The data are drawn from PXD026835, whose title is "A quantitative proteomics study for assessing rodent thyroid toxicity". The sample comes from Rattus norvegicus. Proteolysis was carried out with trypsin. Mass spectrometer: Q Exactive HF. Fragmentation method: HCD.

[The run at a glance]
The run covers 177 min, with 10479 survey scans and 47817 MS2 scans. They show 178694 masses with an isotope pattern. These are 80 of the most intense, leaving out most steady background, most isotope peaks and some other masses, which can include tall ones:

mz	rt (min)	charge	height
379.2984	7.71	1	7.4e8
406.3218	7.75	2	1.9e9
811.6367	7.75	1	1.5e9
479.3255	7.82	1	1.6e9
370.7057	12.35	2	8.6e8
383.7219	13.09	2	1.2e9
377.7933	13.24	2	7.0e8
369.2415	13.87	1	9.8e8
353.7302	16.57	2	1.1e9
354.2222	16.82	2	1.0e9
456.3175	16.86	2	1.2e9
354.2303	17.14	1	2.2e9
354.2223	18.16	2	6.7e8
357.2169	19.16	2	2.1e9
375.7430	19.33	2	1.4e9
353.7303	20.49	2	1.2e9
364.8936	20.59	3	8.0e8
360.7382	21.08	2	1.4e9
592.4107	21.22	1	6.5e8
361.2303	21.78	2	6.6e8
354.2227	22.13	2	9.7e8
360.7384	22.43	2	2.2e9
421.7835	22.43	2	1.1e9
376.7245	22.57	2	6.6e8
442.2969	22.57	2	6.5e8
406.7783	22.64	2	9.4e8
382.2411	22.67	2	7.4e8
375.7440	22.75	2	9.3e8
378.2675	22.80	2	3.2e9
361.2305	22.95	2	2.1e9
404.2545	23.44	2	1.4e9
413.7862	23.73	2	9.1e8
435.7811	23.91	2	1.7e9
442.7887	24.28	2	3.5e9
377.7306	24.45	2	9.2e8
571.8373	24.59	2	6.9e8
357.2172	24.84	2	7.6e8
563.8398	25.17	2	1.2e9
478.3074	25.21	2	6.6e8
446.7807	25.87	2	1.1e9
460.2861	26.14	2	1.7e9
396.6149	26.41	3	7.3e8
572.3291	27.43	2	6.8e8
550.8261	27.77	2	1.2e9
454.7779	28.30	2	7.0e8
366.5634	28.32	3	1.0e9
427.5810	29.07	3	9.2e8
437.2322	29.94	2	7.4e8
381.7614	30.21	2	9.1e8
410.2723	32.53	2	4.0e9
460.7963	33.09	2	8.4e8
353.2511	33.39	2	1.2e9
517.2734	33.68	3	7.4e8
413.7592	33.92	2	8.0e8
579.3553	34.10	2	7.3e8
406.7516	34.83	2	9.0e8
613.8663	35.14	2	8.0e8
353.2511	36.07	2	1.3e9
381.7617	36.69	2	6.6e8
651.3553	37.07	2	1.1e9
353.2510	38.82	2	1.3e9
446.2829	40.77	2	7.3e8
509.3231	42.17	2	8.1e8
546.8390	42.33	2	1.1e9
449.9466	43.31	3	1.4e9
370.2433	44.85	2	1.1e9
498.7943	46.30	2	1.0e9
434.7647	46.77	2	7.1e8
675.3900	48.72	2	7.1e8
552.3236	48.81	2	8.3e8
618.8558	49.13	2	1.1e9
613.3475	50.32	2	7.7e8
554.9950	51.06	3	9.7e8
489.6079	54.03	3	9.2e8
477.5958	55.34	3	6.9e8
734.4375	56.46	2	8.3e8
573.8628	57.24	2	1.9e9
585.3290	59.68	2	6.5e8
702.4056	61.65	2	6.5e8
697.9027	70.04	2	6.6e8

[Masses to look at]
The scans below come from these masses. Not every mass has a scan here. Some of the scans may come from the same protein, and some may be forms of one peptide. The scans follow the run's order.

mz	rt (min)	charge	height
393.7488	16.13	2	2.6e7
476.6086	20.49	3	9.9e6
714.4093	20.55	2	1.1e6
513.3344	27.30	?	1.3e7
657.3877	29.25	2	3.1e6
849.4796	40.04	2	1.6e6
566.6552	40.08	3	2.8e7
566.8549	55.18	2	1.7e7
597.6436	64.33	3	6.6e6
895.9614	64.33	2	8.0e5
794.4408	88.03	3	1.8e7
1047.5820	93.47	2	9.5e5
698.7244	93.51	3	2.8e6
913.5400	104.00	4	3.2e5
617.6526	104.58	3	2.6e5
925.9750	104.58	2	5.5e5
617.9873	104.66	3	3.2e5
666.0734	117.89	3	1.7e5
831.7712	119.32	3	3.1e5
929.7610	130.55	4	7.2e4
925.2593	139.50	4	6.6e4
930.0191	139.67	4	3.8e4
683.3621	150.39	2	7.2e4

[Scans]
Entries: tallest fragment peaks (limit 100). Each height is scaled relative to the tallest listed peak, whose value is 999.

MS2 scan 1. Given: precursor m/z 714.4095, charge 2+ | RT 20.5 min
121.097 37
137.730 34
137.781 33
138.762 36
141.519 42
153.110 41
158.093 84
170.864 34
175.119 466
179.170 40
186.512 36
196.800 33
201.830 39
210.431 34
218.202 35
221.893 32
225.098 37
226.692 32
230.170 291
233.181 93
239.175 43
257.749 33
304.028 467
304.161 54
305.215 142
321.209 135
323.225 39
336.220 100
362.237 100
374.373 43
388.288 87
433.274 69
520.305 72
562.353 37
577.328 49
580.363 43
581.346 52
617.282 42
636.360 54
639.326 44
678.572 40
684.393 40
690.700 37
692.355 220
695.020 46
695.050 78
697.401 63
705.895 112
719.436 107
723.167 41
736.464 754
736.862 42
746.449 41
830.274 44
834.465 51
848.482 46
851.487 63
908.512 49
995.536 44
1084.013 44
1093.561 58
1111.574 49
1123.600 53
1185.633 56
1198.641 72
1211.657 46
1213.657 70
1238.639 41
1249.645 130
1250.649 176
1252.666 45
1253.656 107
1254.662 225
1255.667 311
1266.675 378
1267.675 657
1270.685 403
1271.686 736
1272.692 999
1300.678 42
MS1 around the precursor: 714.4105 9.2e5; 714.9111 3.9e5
Assignments:
* 175.119 = y1 +R
* 304.161 = y2 +E
* 736.464 = y3 +K[TMTpro]
* 851.487 = y4 +D
* 908.512 = y5 +G
* 995.536 = y6 +S
* 362.237 = b1 +[TMTpro]-G
* 433.274 = b2 +A
* 520.305 = b3 +S
* 577.328 = b4 +G
* 692.355 = b5 +D
* 158.093 = y1-NH3
* 719.436 = y3-NH3
* 834.465 = y4-NH3
* 705.895 = parent-NH3²⁺
* 305.215 = intact tag
Top hit: [TMTpro]-GASGDK[TMTpro]ER (99%)
Source protein: Cystathionine beta-synthase (Cbs, P32232)

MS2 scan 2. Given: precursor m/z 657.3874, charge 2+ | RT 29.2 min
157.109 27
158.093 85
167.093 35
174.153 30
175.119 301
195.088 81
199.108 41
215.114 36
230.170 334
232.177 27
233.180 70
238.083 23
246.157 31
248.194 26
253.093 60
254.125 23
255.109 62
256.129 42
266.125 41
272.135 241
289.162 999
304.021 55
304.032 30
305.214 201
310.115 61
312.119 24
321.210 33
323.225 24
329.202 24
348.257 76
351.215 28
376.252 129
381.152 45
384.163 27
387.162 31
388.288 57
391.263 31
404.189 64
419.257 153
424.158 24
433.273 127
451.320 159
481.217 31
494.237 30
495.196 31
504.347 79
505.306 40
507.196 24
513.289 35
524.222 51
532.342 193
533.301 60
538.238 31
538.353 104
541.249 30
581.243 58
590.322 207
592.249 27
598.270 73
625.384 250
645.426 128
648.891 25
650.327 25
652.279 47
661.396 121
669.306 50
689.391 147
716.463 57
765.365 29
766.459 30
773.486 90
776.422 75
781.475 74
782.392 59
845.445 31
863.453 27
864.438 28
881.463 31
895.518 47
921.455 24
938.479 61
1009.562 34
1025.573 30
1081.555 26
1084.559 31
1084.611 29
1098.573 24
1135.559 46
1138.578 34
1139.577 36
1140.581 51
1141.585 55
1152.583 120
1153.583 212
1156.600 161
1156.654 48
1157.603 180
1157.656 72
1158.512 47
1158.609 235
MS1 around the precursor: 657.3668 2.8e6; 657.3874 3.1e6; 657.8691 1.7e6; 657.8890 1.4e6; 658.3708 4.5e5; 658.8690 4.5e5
Assignments:
* 451.320 = y1 +K[TMTpro]
* 538.353 = y2 +S
* 625.384 = y3 +S
* 781.475 = y5 +GV
* 895.518 = y6 +N
* 419.257 = b1 +[TMTpro]-N
* 533.301 = b2 +N
* 590.322 = b3 +G
* 689.391 = b4 +V
* 776.422 = b5 +S
* 863.453 = b6 +S
* 845.445 = b6-H2O
* 391.263 = a1
* 505.306 = a2
* 661.396 = a4
* 305.214 = intact tag
Top hit: [TMTpro]-NNGVSSK[TMTpro] (99%)
Source protein: Cystathionine beta-synthase (Cbs, P32232)

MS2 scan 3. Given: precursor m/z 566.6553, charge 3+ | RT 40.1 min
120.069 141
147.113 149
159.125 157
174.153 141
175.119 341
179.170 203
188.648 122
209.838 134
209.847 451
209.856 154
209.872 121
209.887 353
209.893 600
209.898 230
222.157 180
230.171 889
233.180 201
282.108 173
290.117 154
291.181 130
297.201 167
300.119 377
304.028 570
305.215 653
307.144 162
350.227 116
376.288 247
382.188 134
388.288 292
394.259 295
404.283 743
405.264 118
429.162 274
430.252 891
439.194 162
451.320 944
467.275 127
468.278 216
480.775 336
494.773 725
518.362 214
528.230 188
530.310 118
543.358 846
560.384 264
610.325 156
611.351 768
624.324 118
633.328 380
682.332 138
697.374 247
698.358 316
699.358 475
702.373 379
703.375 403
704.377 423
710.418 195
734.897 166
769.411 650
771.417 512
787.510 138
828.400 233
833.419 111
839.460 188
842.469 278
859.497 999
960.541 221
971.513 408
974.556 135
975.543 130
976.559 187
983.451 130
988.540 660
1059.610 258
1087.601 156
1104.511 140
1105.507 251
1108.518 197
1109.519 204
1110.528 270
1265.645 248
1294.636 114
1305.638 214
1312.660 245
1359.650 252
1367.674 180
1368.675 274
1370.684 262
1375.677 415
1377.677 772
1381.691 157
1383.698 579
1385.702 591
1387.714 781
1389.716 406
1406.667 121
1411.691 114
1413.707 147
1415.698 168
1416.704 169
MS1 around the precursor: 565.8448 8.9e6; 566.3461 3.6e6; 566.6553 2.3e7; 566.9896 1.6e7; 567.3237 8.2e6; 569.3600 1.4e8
Assignments:
* 451.320 = y1 +K[TMTpro]
* 611.351 = y2 +C[Carbamidomethyl]
* 710.418 = y3 +V
* 839.460 = y4 +E
* 404.283 = b1 +[TMTpro]-V
* 560.384 = b2 +R
* 859.497 = b5 +PSD
* 430.252 = b5²⁺
* 988.540 = b6 +E
* 494.773 = b6²⁺
* 1087.601 = b7 +V
* 624.324 = b8²⁺ +C[Carbamidomethyl]
* 543.358 = b2-NH3
* 842.469 = b5-NH3
* 971.513 = b6-NH3
* 376.288 = a1
* 960.541 = a6
* 1059.610 = a7
* 282.108 = int PSD-H2O
* 300.119 = int PSD
* 429.162 = int PSDE
* 528.230 = int PSDEV
* 305.215 = intact tag
Top hit: [TMTpro]-VRPSDEVC[Carbamidomethyl]K[TMTpro] (99%)
Source protein: Cystathionine beta-synthase (Cbs, P32232)

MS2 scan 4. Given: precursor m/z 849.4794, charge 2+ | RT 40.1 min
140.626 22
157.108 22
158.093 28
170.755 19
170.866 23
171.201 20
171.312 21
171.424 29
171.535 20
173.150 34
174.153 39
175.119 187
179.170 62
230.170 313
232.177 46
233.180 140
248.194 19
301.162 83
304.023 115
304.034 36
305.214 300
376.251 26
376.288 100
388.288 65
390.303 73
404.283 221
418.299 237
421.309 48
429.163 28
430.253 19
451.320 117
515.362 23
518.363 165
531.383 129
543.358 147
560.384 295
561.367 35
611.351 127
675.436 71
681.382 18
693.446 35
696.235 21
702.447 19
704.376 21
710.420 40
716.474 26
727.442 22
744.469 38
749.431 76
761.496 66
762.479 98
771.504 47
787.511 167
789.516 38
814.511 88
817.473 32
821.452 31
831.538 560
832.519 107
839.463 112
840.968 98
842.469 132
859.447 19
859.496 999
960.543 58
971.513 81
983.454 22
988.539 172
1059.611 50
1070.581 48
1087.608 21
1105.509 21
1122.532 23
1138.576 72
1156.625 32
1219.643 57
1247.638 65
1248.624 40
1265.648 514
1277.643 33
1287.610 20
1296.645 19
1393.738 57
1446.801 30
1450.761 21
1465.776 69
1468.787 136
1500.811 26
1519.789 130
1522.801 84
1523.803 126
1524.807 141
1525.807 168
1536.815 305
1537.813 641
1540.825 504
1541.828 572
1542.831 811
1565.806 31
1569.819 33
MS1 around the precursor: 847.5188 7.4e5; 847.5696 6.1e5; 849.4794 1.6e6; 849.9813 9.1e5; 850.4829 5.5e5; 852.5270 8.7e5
Same neutral mass as scan 3, at another charge and at about the same time. Shared peaks include scan 3's b5, b5²⁺, b6, b7, y1, y2, y3 and y4.
Assignments:
* 451.320 = y1 +K[TMTpro]
* 611.351 = y2 +C[Carbamidomethyl]
* 710.420 = y3 +V
* 839.463 = y4 +E
* 1138.576 = y7 +PSD
* 404.283 = b1 +[TMTpro]-V
* 560.384 = b2 +R
* 744.469 = b4 +PS
* 859.496 = b5 +D
* 430.253 = b5²⁺
* 988.539 = b6 +E
* 1087.608 = b7 +V
* 1247.638 = b8 +C[Carbamidomethyl]
* 821.452 = y4-H2O
* 1277.643 = y8-NH3
* 543.358 = b2-NH3
* 727.442 = b4-NH3
* 842.469 = b5-NH3
* 971.513 = b6-NH3
* 1070.581 = b7-NH3
* 376.288 = a1
* 716.474 = a4
* 960.543 = a6
* 1059.611 = a7
* 1219.643 = a8
* 840.968 = parent-NH3²⁺
* 429.163 = int PSDE
* 305.214 = intact tag
Top hit: [TMTpro]-VRPSDEVC[Carbamidomethyl]K[TMTpro] (99%)
Source protein: Cystathionine beta-synthase (Cbs, P32232)

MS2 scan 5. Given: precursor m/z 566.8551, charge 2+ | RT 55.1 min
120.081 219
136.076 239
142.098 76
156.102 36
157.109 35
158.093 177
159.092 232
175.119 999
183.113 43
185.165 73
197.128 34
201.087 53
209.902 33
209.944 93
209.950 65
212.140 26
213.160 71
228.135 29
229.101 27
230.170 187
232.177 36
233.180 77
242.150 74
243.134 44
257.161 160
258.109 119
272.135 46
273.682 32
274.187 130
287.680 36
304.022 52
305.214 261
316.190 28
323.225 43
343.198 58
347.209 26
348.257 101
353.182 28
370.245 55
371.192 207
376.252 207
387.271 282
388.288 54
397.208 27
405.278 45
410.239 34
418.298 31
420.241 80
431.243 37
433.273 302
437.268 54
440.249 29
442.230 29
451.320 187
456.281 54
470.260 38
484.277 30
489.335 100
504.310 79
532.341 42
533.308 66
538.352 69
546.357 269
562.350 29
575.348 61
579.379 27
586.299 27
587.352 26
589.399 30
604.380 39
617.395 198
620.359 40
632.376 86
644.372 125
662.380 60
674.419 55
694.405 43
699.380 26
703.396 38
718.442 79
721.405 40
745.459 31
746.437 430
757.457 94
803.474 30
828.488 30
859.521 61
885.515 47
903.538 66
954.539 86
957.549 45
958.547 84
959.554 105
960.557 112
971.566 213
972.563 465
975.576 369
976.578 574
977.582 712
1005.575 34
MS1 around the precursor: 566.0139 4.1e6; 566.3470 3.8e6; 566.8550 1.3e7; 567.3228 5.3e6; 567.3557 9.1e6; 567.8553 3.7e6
Assignments:
* 175.119 = y1 +R
* 274.187 = y2 +V
* 387.271 = y3 +I
* 587.352 = y5 +AE
* 644.372 = y6 +G
* 757.457 = y7 +L
* 376.252 = b1 +[TMTpro]-A
* 489.335 = b2 +L
* 546.357 = b3 +G
* 617.395 = b4 +A
* 746.437 = b5 +E
* 859.521 = b6 +I
* 157.109 = y1-H2O
* 158.093 = y1-NH3
* 257.161 = y2-NH3
* 370.245 = y3-NH3
* 348.257 = a1
* 589.399 = a4
* 718.442 = a5
* 242.150 = int LGA
* 258.109 = int GAE
* 371.192 = int LGAE
* 305.214 = intact tag
Top hit: [TMTpro]-ALGAEIVR (99%)
Source protein: Cystathionine beta-synthase (Cbs, P32232)

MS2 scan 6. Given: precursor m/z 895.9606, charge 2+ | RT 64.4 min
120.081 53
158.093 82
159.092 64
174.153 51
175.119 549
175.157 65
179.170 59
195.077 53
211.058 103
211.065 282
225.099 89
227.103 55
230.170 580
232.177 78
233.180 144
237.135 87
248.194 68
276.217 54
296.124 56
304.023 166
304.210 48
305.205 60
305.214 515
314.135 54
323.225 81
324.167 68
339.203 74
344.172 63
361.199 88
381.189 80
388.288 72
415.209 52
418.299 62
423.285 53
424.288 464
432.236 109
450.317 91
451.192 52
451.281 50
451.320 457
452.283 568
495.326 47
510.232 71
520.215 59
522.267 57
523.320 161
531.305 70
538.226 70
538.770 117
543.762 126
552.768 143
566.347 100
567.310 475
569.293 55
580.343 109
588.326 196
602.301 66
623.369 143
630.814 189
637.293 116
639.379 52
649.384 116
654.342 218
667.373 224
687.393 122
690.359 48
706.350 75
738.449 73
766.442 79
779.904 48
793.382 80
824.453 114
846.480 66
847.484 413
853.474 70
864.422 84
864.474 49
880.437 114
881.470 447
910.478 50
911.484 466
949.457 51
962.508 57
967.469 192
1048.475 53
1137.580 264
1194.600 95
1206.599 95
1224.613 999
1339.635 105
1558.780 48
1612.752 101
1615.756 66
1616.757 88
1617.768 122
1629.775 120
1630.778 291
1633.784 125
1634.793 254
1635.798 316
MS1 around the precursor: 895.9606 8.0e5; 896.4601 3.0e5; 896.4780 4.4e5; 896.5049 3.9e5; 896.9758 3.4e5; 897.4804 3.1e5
Assignments:
* 175.119 = y1 +R
* 361.199 = y2 +W
* 432.236 = y3 +A
* 531.305 = y4 +V
* 588.326 = y5 +G
* 687.393 = y6 +V
* 824.453 = y7 +H
* 911.484 = y8 +S
* 1137.580 = y10 +PE
* 569.293 = y10²⁺
* 1224.613 = y11 +S
* 1339.635 = y12 +D
* 452.283 = b1 +[TMTpro]-F
* 567.310 = b2 +D
* 654.342 = b3 +S
* 880.437 = b5 +PE
* 967.469 = b6 +S
* 552.768 = b7²⁺ +H
* 602.301 = b8²⁺ +V
* 630.814 = b9²⁺ +G
* 158.093 = y1-NH3
* 344.172 = y2-NH3
* 415.209 = y3-NH3
* 1206.599 = y11-H2O
* 949.457 = b6-H2O
* 543.762 = b7-H2O²⁺
* 424.288 = a1
* 225.099 = int SH
* 227.103 = int PE
* 237.135 = int HV
* 296.124 = int SPE-H2O
* 314.135 = int SPE
* 324.167 = int SHV
* 381.189 = int SHVG
* 451.192 = int PESH
* 120.081 = imm(F)
* 159.092 = imm(W)
* 305.214 = intact tag
Top hit: [TMTpro]-FDSPESHVGVAWR (99%)
Source protein: Cystathionine beta-synthase (Cbs, P32232)

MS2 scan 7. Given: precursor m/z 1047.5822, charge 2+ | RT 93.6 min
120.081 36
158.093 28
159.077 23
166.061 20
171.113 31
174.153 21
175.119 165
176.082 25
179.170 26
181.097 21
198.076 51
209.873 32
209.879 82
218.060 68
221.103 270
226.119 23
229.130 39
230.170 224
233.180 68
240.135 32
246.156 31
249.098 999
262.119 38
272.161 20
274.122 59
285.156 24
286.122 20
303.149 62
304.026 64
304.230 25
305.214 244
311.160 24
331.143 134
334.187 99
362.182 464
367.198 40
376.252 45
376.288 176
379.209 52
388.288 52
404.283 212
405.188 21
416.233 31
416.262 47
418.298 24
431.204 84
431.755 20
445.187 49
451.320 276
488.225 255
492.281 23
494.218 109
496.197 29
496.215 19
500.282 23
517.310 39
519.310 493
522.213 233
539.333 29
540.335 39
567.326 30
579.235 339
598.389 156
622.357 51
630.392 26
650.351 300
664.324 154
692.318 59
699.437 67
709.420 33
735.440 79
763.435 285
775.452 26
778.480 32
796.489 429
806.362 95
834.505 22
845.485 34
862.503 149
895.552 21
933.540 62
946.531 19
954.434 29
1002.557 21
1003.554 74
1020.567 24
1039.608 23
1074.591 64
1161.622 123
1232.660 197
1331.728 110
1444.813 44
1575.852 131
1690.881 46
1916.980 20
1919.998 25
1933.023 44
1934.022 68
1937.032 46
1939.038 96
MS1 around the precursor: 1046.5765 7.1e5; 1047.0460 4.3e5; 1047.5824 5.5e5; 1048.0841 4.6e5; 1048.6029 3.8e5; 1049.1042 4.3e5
Assignments:
* 175.119 = y1 +R
* 246.156 = y2 +A
* 416.262 = y4 +GI
* 517.310 = y5 +T
* 630.392 = y6 +I
* 845.485 = y9 +GGT
* 946.531 = y10 +T
* 1003.554 = y11 +G
* 1074.591 = y12 +A
* 1161.622 = y13 +S
* 1232.660 = y14 +A
* 1331.728 = y15 +V
* 1444.813 = y16 +L
* 1575.852 = y17 +M
* 1690.881 = y18 +D
* 404.283 = b1 +[TMTpro]-V
* 519.310 = b2 +D
* 650.351 = b3 +M
* 763.435 = b4 +L
* 862.503 = b5 +V
* 933.540 = b6 +A
* 1020.567 = b7 +S
* 158.093 = y1-NH3
* 229.130 = y2-NH3
* 500.282 = y5-NH3
* 1002.557 = b7-H2O
* 376.288 = a1
* 622.357 = a3
* 735.440 = a4
* 834.505 = a5
* 272.161 = int GTI
* 305.214 = intact tag
Top hit: [TMTpro]-VDMLVASAGTGGTITGIAR (99%)
Source protein: Cystathionine beta-synthase (Cbs, P32232)

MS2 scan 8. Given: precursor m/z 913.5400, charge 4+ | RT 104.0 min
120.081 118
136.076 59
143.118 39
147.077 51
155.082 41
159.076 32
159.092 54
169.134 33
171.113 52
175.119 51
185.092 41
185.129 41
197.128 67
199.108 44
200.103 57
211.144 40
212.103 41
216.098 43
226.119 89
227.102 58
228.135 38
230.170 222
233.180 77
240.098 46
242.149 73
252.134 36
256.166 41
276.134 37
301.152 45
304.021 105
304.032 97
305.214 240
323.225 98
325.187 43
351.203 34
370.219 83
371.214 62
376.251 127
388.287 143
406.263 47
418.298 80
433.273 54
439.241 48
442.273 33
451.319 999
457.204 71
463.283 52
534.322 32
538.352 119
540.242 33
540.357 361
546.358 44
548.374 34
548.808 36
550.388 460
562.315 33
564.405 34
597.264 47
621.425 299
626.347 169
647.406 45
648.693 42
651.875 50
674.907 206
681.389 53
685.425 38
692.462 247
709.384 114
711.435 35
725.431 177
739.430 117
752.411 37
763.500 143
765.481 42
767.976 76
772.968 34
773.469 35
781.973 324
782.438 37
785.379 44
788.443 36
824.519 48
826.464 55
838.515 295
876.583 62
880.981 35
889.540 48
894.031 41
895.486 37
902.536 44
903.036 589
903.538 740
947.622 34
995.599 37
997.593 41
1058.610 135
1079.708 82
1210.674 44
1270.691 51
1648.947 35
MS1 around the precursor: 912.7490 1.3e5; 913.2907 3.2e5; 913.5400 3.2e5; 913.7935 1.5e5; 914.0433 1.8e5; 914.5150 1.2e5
Assignments:
* 451.319 = y1 +K[TMTpro]
* 550.388 = y2 +V
* 621.425 = y3 +A
* 692.462 = y4 +A
* 763.500 = y5 +A
* 876.583 = y6 +L
* 947.622 = y7 +A
* 376.251 = b1 +[TMTpro]-A
* 433.273 = b2 +G
* 534.322 = b3 +T
* 647.406 = b4 +L
* 1079.708 = b5 +K[TMTpro]
* 540.357 = b5²⁺
* 674.907 = b8²⁺ +PGD
* 725.431 = b9²⁺ +T
* 781.973 = b10²⁺ +I
* 838.515 = b11²⁺ +I
* 903.036 = b12²⁺ +E
* 772.968 = b10-H2O²⁺
* 894.031 = b12-H2O²⁺
* 143.118 = int GI-CO
* 155.082 = int PG
* 159.076 = int GT
* 171.113 = int GI
* 185.129 = int LA
* 199.108 = int PT
* 216.098 = int NT
* 227.102 = int EP
* 228.135 = int GIG
* 242.149 = int GLA
* 256.166 = int ALA
* 457.204 = int PTSGN
* 305.214 = intact tag
* 773.469 = b10-H2O²⁺ isotope
* 903.538 = b12²⁺ isotope
Top hit: [TMTpro]-AGTLK[TMTpro]PGDTIIEPTSGNTGIGLALAAAVK[TMTpro] via the M+2 peak (85%) / [TMTpro]-AGTLK[TMTpro]PGDTIIEPTSGN[Deamidated]TGIGLALAAAVK[TMTpro] via the M+1 peak (15%)
A deamidated peptide is hard to tell from a heavier isotope of the unmodified one.
Source protein: Cystathionine beta-synthase (Cbs, P32232)

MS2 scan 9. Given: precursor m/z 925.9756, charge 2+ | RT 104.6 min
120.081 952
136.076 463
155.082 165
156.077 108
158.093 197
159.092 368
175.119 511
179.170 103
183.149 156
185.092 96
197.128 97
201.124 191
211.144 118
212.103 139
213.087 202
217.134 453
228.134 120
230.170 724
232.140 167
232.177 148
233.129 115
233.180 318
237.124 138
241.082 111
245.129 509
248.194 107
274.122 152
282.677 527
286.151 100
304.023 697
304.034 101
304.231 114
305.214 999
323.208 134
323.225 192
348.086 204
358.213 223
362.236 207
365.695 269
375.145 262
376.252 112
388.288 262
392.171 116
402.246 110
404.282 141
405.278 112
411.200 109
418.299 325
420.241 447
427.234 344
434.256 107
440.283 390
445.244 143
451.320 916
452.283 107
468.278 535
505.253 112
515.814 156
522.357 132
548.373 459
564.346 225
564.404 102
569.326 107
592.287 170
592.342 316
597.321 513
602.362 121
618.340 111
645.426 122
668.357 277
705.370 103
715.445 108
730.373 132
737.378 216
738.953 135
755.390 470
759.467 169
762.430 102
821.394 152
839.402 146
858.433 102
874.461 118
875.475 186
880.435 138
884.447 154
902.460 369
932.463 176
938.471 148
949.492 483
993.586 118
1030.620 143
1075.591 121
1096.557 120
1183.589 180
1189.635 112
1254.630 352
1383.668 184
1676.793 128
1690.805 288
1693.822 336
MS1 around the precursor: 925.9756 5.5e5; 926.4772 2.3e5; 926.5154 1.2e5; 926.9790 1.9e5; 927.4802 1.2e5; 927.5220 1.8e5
Assignments:
* 175.119 = y1 +R
* 232.140 = y2 +G
* 392.171 = y3 +C[Carbamidomethyl]
* 505.253 = y4 +L
* 592.287 = y5 +S
* 705.370 = y6 +L
* 949.492 = y8 +PF
* 1096.557 = y9 +F
* 1183.589 = y10 +S
* 1254.630 = y11 +A
* 1383.668 = y12 +E
* 468.278 = b1 +[TMTpro]-Y
* 597.321 = b2 +E
* 668.357 = b3 +A
* 755.390 = b4 +S
* 902.460 = b5 +F
* 158.093 = y1-NH3
* 375.145 = y3-NH3
* 932.463 = y8-NH3
* 737.378 = b4-H2O
* 884.447 = b5-H2O
* 440.283 = a1
* 569.326 = a2
* 874.461 = a5
* 358.213 = int PFL
* 445.244 = int PFLS
* 120.081 = imm(F)
* 136.076 = imm(Y)
* 305.214 = intact tag
Top hit: [TMTpro]-YEASFPFLSLC[Carbamidomethyl]GR (99%)
Source protein: UPF0598 protein C8orf82 homolog (Q642A4)

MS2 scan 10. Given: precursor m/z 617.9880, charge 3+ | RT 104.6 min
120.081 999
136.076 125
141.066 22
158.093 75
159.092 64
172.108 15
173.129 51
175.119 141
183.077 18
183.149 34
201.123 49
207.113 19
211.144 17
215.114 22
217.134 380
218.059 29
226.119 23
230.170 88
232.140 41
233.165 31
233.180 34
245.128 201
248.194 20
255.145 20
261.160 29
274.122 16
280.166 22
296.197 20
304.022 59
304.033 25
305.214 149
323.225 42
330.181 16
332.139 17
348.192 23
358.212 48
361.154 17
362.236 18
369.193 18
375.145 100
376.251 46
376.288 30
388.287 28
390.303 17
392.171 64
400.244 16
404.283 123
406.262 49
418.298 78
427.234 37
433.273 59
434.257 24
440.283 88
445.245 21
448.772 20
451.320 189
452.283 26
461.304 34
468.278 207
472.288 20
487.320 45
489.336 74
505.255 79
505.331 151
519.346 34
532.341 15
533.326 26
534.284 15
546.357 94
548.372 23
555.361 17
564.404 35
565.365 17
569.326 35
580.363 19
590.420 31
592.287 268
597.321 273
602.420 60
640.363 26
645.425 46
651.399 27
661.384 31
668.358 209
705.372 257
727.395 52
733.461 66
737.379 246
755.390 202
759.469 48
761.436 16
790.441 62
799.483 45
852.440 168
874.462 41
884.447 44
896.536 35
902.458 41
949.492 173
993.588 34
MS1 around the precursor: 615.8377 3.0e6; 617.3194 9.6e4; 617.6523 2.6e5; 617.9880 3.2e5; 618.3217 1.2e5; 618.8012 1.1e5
Assignments:
* 175.119 = y1 +R
* 232.140 = y2 +G
* 392.171 = y3 +C[Carbamidomethyl]
* 505.255 = y4 +L
* 592.287 = y5 +S
* 705.372 = y6 +L
* 852.440 = y7 +F
* 949.492 = y8 +P
* 468.278 = b1 +[TMTpro]-Y
* 597.321 = b2 +E
* 668.358 = b3 +A
* 755.390 = b4 +S
* 902.458 = b5 +F
* 158.093 = y1-NH3
* 215.114 = y2-NH3
* 375.145 = y3-NH3
* 737.379 = b4-H2O
* 884.447 = b5-H2O
* 440.283 = a1
* 569.326 = a2
* 640.363 = a3
* 727.395 = a4
* 874.462 = a5
* 173.129 = int LS-CO
* 201.123 = int LS
* 217.134 = int FP-CO
* 218.059 = int C[Carbamidomethyl]G
* 233.165 = int FL-CO
* 245.128 = int FP
* 261.160 = int FL
* 274.122 = int LC[Carbamidomethyl]
* 330.181 = int FLS-H2O
* 348.192 = int FLS
* 358.212 = int PFL
* 361.154 = int SLC[Carbamidomethyl]
* 445.245 = int PFLS
* 120.081 = imm(F)
* 136.076 = imm(Y)
* 305.214 = intact tag
Top hit: [TMTpro]-YEASFPFLSLC[Carbamidomethyl]GR via the M+1 peak (99%)
Source protein: UPF0598 protein C8orf82 homolog (Q642A4)

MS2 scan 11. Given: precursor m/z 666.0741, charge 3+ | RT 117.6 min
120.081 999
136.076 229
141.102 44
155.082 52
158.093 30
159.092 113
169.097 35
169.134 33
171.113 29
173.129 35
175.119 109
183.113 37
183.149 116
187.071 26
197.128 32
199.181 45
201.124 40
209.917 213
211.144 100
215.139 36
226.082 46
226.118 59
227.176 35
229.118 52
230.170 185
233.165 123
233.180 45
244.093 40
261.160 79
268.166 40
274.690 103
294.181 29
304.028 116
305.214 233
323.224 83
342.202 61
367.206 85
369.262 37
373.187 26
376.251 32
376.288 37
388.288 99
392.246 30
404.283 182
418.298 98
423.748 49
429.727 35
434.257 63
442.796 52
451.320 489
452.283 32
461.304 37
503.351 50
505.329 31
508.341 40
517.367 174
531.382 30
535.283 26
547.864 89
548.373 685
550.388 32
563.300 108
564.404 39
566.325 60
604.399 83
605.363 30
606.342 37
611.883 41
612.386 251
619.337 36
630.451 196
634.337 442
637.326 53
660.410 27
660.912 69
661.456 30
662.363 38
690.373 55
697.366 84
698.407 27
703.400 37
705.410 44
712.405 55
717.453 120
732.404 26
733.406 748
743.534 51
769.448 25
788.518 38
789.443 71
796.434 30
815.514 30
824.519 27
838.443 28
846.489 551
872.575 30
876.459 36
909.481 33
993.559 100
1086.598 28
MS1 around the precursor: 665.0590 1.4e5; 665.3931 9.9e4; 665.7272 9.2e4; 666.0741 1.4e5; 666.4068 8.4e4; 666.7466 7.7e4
Assignments: no ion series assigned
Top hit: no reliable match

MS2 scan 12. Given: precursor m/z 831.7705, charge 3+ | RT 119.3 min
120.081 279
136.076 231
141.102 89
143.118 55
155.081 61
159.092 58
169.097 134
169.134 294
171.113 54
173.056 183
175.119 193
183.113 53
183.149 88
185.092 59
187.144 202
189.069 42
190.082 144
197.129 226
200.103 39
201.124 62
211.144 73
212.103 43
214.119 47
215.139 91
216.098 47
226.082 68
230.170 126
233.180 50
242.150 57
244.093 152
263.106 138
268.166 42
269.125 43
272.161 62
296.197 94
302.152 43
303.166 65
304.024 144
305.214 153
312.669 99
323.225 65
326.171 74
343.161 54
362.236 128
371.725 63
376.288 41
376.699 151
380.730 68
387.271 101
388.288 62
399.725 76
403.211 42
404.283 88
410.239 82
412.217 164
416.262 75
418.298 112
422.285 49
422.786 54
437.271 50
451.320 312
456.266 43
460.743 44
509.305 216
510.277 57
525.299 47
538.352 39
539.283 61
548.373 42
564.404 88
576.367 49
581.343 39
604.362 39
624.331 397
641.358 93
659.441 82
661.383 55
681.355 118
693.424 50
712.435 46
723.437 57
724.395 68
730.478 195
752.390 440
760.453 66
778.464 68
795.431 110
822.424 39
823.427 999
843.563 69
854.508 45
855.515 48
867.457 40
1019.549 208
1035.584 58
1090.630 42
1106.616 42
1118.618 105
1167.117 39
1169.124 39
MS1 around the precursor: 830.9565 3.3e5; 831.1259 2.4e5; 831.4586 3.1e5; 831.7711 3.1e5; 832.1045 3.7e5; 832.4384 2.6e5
Assignments:
* 190.082 = y2 +GN
* 303.166 = y3 +L
* 362.236 = b1 +[TMTpro]-G
* 509.305 = b2 +F
* 624.331 = b3 +D
* 752.390 = b4 +Q
* 823.427 = b5 +A
* 1019.549 = b7 +PV
* 1118.618 = b8 +V
* 173.056 = y2-NH3
* 724.395 = a4
* 795.431 = a5
* 216.098 = int SGA
* 242.150 = int GAI
* 268.166 = int APV
* 272.161 = int TLG
* 296.197 = int PVV
* 302.152 = int LGM
* 343.161 = int VNE
* 410.239 = int PVVN
* 539.283 = int PVVNE
* 120.081 = imm(F)
* 305.214 = intact tag
Top hit: [TMTpro]-GFDQAPVVNESGAILGMVTLGN (90%)
Source protein: Cystathionine beta-synthase (Cbs, P32232)

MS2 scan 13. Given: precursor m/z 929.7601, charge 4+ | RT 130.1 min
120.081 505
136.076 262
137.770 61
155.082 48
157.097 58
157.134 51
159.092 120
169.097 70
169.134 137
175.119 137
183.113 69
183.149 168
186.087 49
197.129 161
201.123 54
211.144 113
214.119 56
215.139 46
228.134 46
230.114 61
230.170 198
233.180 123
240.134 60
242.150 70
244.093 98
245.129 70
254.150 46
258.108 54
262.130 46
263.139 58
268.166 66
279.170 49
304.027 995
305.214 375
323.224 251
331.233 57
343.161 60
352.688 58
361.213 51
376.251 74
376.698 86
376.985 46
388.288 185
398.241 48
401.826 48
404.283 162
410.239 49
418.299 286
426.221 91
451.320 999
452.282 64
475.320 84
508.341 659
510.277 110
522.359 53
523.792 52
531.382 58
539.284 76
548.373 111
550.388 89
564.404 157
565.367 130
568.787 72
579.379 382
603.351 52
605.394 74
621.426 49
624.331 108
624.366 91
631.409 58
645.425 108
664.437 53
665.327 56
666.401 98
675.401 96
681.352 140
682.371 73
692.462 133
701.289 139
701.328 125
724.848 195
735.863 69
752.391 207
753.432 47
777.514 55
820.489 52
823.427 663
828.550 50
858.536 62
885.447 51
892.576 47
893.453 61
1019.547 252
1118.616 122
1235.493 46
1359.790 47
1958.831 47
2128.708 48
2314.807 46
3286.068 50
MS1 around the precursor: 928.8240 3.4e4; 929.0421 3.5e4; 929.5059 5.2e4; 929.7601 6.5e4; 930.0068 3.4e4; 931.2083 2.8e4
Assignments:
* 451.320 = y1 +K[TMTpro]
* 508.341 = y2 +G
* 579.379 = y3 +A
* 692.462 = y4 +L
* 892.576 = y6 +SL
* 624.331 = b3 +[TMTpro]-GFD
* 752.391 = b4 +Q
* 823.427 = b5 +A
* 1019.547 = b7 +PV
* 1118.616 = b8 +V
* 753.432 = y12-H2O²⁺
* 242.150 = int GAI
* 268.166 = int APV
* 343.161 = int VNE
* 410.239 = int PVVN
* 539.284 = int PVVNE
* 120.081 = imm(F)
* 305.214 = intact tag
Top hit: [TMTpro]-GFDQAPVVNESGAILGMVTLGNM[Oxidation]LSSLLAGK[TMTpro] via the M+2 peak (50%) / [TMTpro]-GFDQAPVVNESGAILGM[Oxidation]VTLGNMLSSLLAGK[TMTpro] via the M+2 peak (35%)
Too few site-determining ions to place the modification firmly.
Source protein: Cystathionine beta-synthase (Cbs, P32232)

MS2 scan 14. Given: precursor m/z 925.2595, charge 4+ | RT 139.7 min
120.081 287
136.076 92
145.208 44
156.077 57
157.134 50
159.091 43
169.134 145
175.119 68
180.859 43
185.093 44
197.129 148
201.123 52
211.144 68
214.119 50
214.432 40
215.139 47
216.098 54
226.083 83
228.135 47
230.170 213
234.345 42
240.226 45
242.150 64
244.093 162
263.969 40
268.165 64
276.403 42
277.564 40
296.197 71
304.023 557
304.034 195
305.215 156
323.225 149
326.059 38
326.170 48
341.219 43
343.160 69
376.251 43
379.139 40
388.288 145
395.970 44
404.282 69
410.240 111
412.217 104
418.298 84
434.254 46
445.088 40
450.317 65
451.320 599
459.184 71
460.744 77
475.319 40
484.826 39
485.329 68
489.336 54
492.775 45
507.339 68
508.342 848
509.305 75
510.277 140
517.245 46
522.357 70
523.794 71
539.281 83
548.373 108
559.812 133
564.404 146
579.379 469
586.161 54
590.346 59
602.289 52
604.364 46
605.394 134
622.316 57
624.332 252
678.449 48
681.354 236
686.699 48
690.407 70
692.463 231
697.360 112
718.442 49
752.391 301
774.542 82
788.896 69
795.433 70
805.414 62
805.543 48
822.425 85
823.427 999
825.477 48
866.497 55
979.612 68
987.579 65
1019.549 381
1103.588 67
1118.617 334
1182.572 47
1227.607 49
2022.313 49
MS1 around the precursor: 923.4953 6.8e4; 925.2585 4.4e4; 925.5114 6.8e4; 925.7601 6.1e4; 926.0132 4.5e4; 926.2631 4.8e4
Relative to scan 12, the neutral mass is about 1204.72 Da heavier. Recurring here: that scan's b2, b3, b4, b5, b7 and b8.
Assignments:
* 451.320 = y1 +K[TMTpro]
* 508.342 = y2 +G
* 579.379 = y3 +A
* 692.463 = y4 +L
* 805.543 = y5 +L
* 979.612 = y7 +SS
* 509.305 = b2 +[TMTpro]-GF
* 624.332 = b3 +D
* 752.391 = b4 +Q
* 823.427 = b5 +A
* 1019.549 = b7 +PV
* 1118.617 = b8 +V
* 805.414 = b5-H2O
* 795.433 = a5
* 169.134 = int PV-CO
* 197.129 = int PV
* 201.123 = int VT
* 214.119 = int VN
* 215.139 = int TL
* 216.098 = int SGA
* 242.150 = int GAI
* 244.093 = int DQ
* 268.165 = int APV
* 296.197 = int PVV
* 343.160 = int VNE
* 410.240 = int PVVN
* 539.281 = int PVVNE
* 120.081 = imm(F)
* 305.215 = intact tag
Top hit: [TMTpro]-GFDQAPVVNESGAILGMVTLGNMLSSLLAGK[TMTpro] (90%)
Source protein: Cystathionine beta-synthase (Cbs, P32232)

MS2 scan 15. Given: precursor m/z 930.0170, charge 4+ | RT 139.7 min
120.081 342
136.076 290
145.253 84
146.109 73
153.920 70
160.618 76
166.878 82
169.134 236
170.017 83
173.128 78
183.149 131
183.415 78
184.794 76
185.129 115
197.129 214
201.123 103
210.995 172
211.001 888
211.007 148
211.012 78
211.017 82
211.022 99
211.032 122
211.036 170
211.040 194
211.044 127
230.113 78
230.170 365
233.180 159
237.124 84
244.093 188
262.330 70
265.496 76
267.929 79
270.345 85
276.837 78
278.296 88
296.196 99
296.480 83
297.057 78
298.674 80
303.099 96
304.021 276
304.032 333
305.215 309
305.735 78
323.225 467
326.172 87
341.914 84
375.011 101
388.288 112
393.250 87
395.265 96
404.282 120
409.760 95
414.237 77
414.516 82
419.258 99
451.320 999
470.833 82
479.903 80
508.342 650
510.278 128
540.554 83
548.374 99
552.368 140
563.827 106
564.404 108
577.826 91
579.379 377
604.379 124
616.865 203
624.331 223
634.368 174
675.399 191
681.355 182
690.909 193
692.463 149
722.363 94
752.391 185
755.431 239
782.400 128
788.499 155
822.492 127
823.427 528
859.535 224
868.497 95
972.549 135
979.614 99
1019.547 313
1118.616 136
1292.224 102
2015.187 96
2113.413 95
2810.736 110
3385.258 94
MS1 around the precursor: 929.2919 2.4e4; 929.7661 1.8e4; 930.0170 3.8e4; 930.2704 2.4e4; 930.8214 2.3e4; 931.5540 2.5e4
Assignments:
* 451.320 = y1 +K[TMTpro]
* 508.342 = y2 +G
* 579.379 = y3 +A
* 692.463 = y4 +L
* 979.614 = y7 +SSL
* 624.331 = b3 +[TMTpro]-GFD
* 752.391 = b4 +Q
* 823.427 = b5 +A
* 1019.547 = b7 +PV
* 1118.616 = b8 +V
* 296.196 = int PVV
* 120.081 = imm(F)
* 305.215 = intact tag
Top hit: [TMTpro]-GFDQAPVVNESGAILGMVTLGNM[Oxidation]LSSLLAGK[TMTpro] via the M+3 peak (50%) / [TMTpro]-GFDQAPVVNESGAILGM[Oxidation]VTLGNMLSSLLAGK[TMTpro] via the M+3 peak (35%) / other (15%)
Too few site-determining ions to place the modification firmly.
Source protein: Cystathionine beta-synthase (Cbs, P32232)

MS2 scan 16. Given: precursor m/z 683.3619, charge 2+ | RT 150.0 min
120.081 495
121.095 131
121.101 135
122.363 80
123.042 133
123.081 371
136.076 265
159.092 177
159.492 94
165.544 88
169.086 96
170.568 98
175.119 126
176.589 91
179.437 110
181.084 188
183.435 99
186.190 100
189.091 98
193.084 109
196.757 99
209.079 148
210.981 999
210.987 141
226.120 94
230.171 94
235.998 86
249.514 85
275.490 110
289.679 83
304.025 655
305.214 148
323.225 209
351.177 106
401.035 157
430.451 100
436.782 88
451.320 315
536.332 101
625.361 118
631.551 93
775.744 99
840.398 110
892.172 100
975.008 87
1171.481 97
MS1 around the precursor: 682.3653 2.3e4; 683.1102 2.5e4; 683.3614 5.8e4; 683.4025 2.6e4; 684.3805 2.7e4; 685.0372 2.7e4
Assignments: no ion series assigned
Top hit: none found

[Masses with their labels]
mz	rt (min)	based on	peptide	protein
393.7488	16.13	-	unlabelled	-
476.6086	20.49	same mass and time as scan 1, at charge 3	[TMTpro]-GASGDK[TMTpro]ER	Cbs
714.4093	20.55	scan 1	[TMTpro]-GASGDK[TMTpro]ER	Cbs
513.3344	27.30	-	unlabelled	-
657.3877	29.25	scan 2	[TMTpro]-NNGVSSK[TMTpro]	Cbs
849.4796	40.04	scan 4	[TMTpro]-VRPSDEVC[Carbamidomethyl]K[TMTpro]	Cbs
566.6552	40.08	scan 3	[TMTpro]-VRPSDEVC[Carbamidomethyl]K[TMTpro]	Cbs
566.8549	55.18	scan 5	[TMTpro]-ALGAEIVR	Cbs
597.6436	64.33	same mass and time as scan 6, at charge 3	[TMTpro]-FDSPESHVGVAWR	Cbs
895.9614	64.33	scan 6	[TMTpro]-FDSPESHVGVAWR	Cbs
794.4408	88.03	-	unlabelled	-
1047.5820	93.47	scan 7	[TMTpro]-VDMLVASAGTGGTITGIAR	Cbs
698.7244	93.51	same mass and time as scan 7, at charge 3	[TMTpro]-VDMLVASAGTGGTITGIAR	Cbs
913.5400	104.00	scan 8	[TMTpro]-AGTLK[TMTpro]PGDTIIEPTSGNTGIGLALAAAVK[TMTpro] via the M+2 peak	Cbs
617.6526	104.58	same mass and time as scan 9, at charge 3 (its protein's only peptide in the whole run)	[TMTpro]-YEASFPFLSLC[Carbamidomethyl]GR	UPF0598 protein C8orf82 homolog (Q642A4) (rests on one peptide)
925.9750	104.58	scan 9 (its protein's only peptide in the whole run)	[TMTpro]-YEASFPFLSLC[Carbamidomethyl]GR	UPF0598 protein C8orf82 homolog (Q642A4) (rests on one peptide)
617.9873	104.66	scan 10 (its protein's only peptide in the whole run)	[TMTpro]-YEASFPFLSLC[Carbamidomethyl]GR via the M+1 peak	UPF0598 protein C8orf82 homolog (Q642A4) (rests on one peptide)
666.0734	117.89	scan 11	unlabelled	-
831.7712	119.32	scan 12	[TMTpro]-GFDQAPVVNESGAILGMVTLGN	Cbs
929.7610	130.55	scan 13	[TMTpro]-GFDQAPVVNESGAILGMVTLGNM[Oxidation]LSSLLAGK[TMTpro] via the M+2 peak (site uncertain)	Cbs
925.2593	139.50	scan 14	[TMTpro]-GFDQAPVVNESGAILGMVTLGNMLSSLLAGK[TMTpro]	Cbs
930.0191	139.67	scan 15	[TMTpro]-GFDQAPVVNESGAILGMVTLGNM[Oxidation]LSSLLAGK[TMTpro] via the M+3 peak (site uncertain)	Cbs
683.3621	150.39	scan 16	unlabelled	-

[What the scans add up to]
- Scans 1, 2, 3, 4, 5, 6, 7, 8, 12, 13, 14 and 15: 9 peptides of Cystathionine beta-synthase (Cbs, P32232). These scans cover residues 31-38, 130-158, 180-187, 194-206, 245-263, 438-477 and 530-536 of its 561 residues.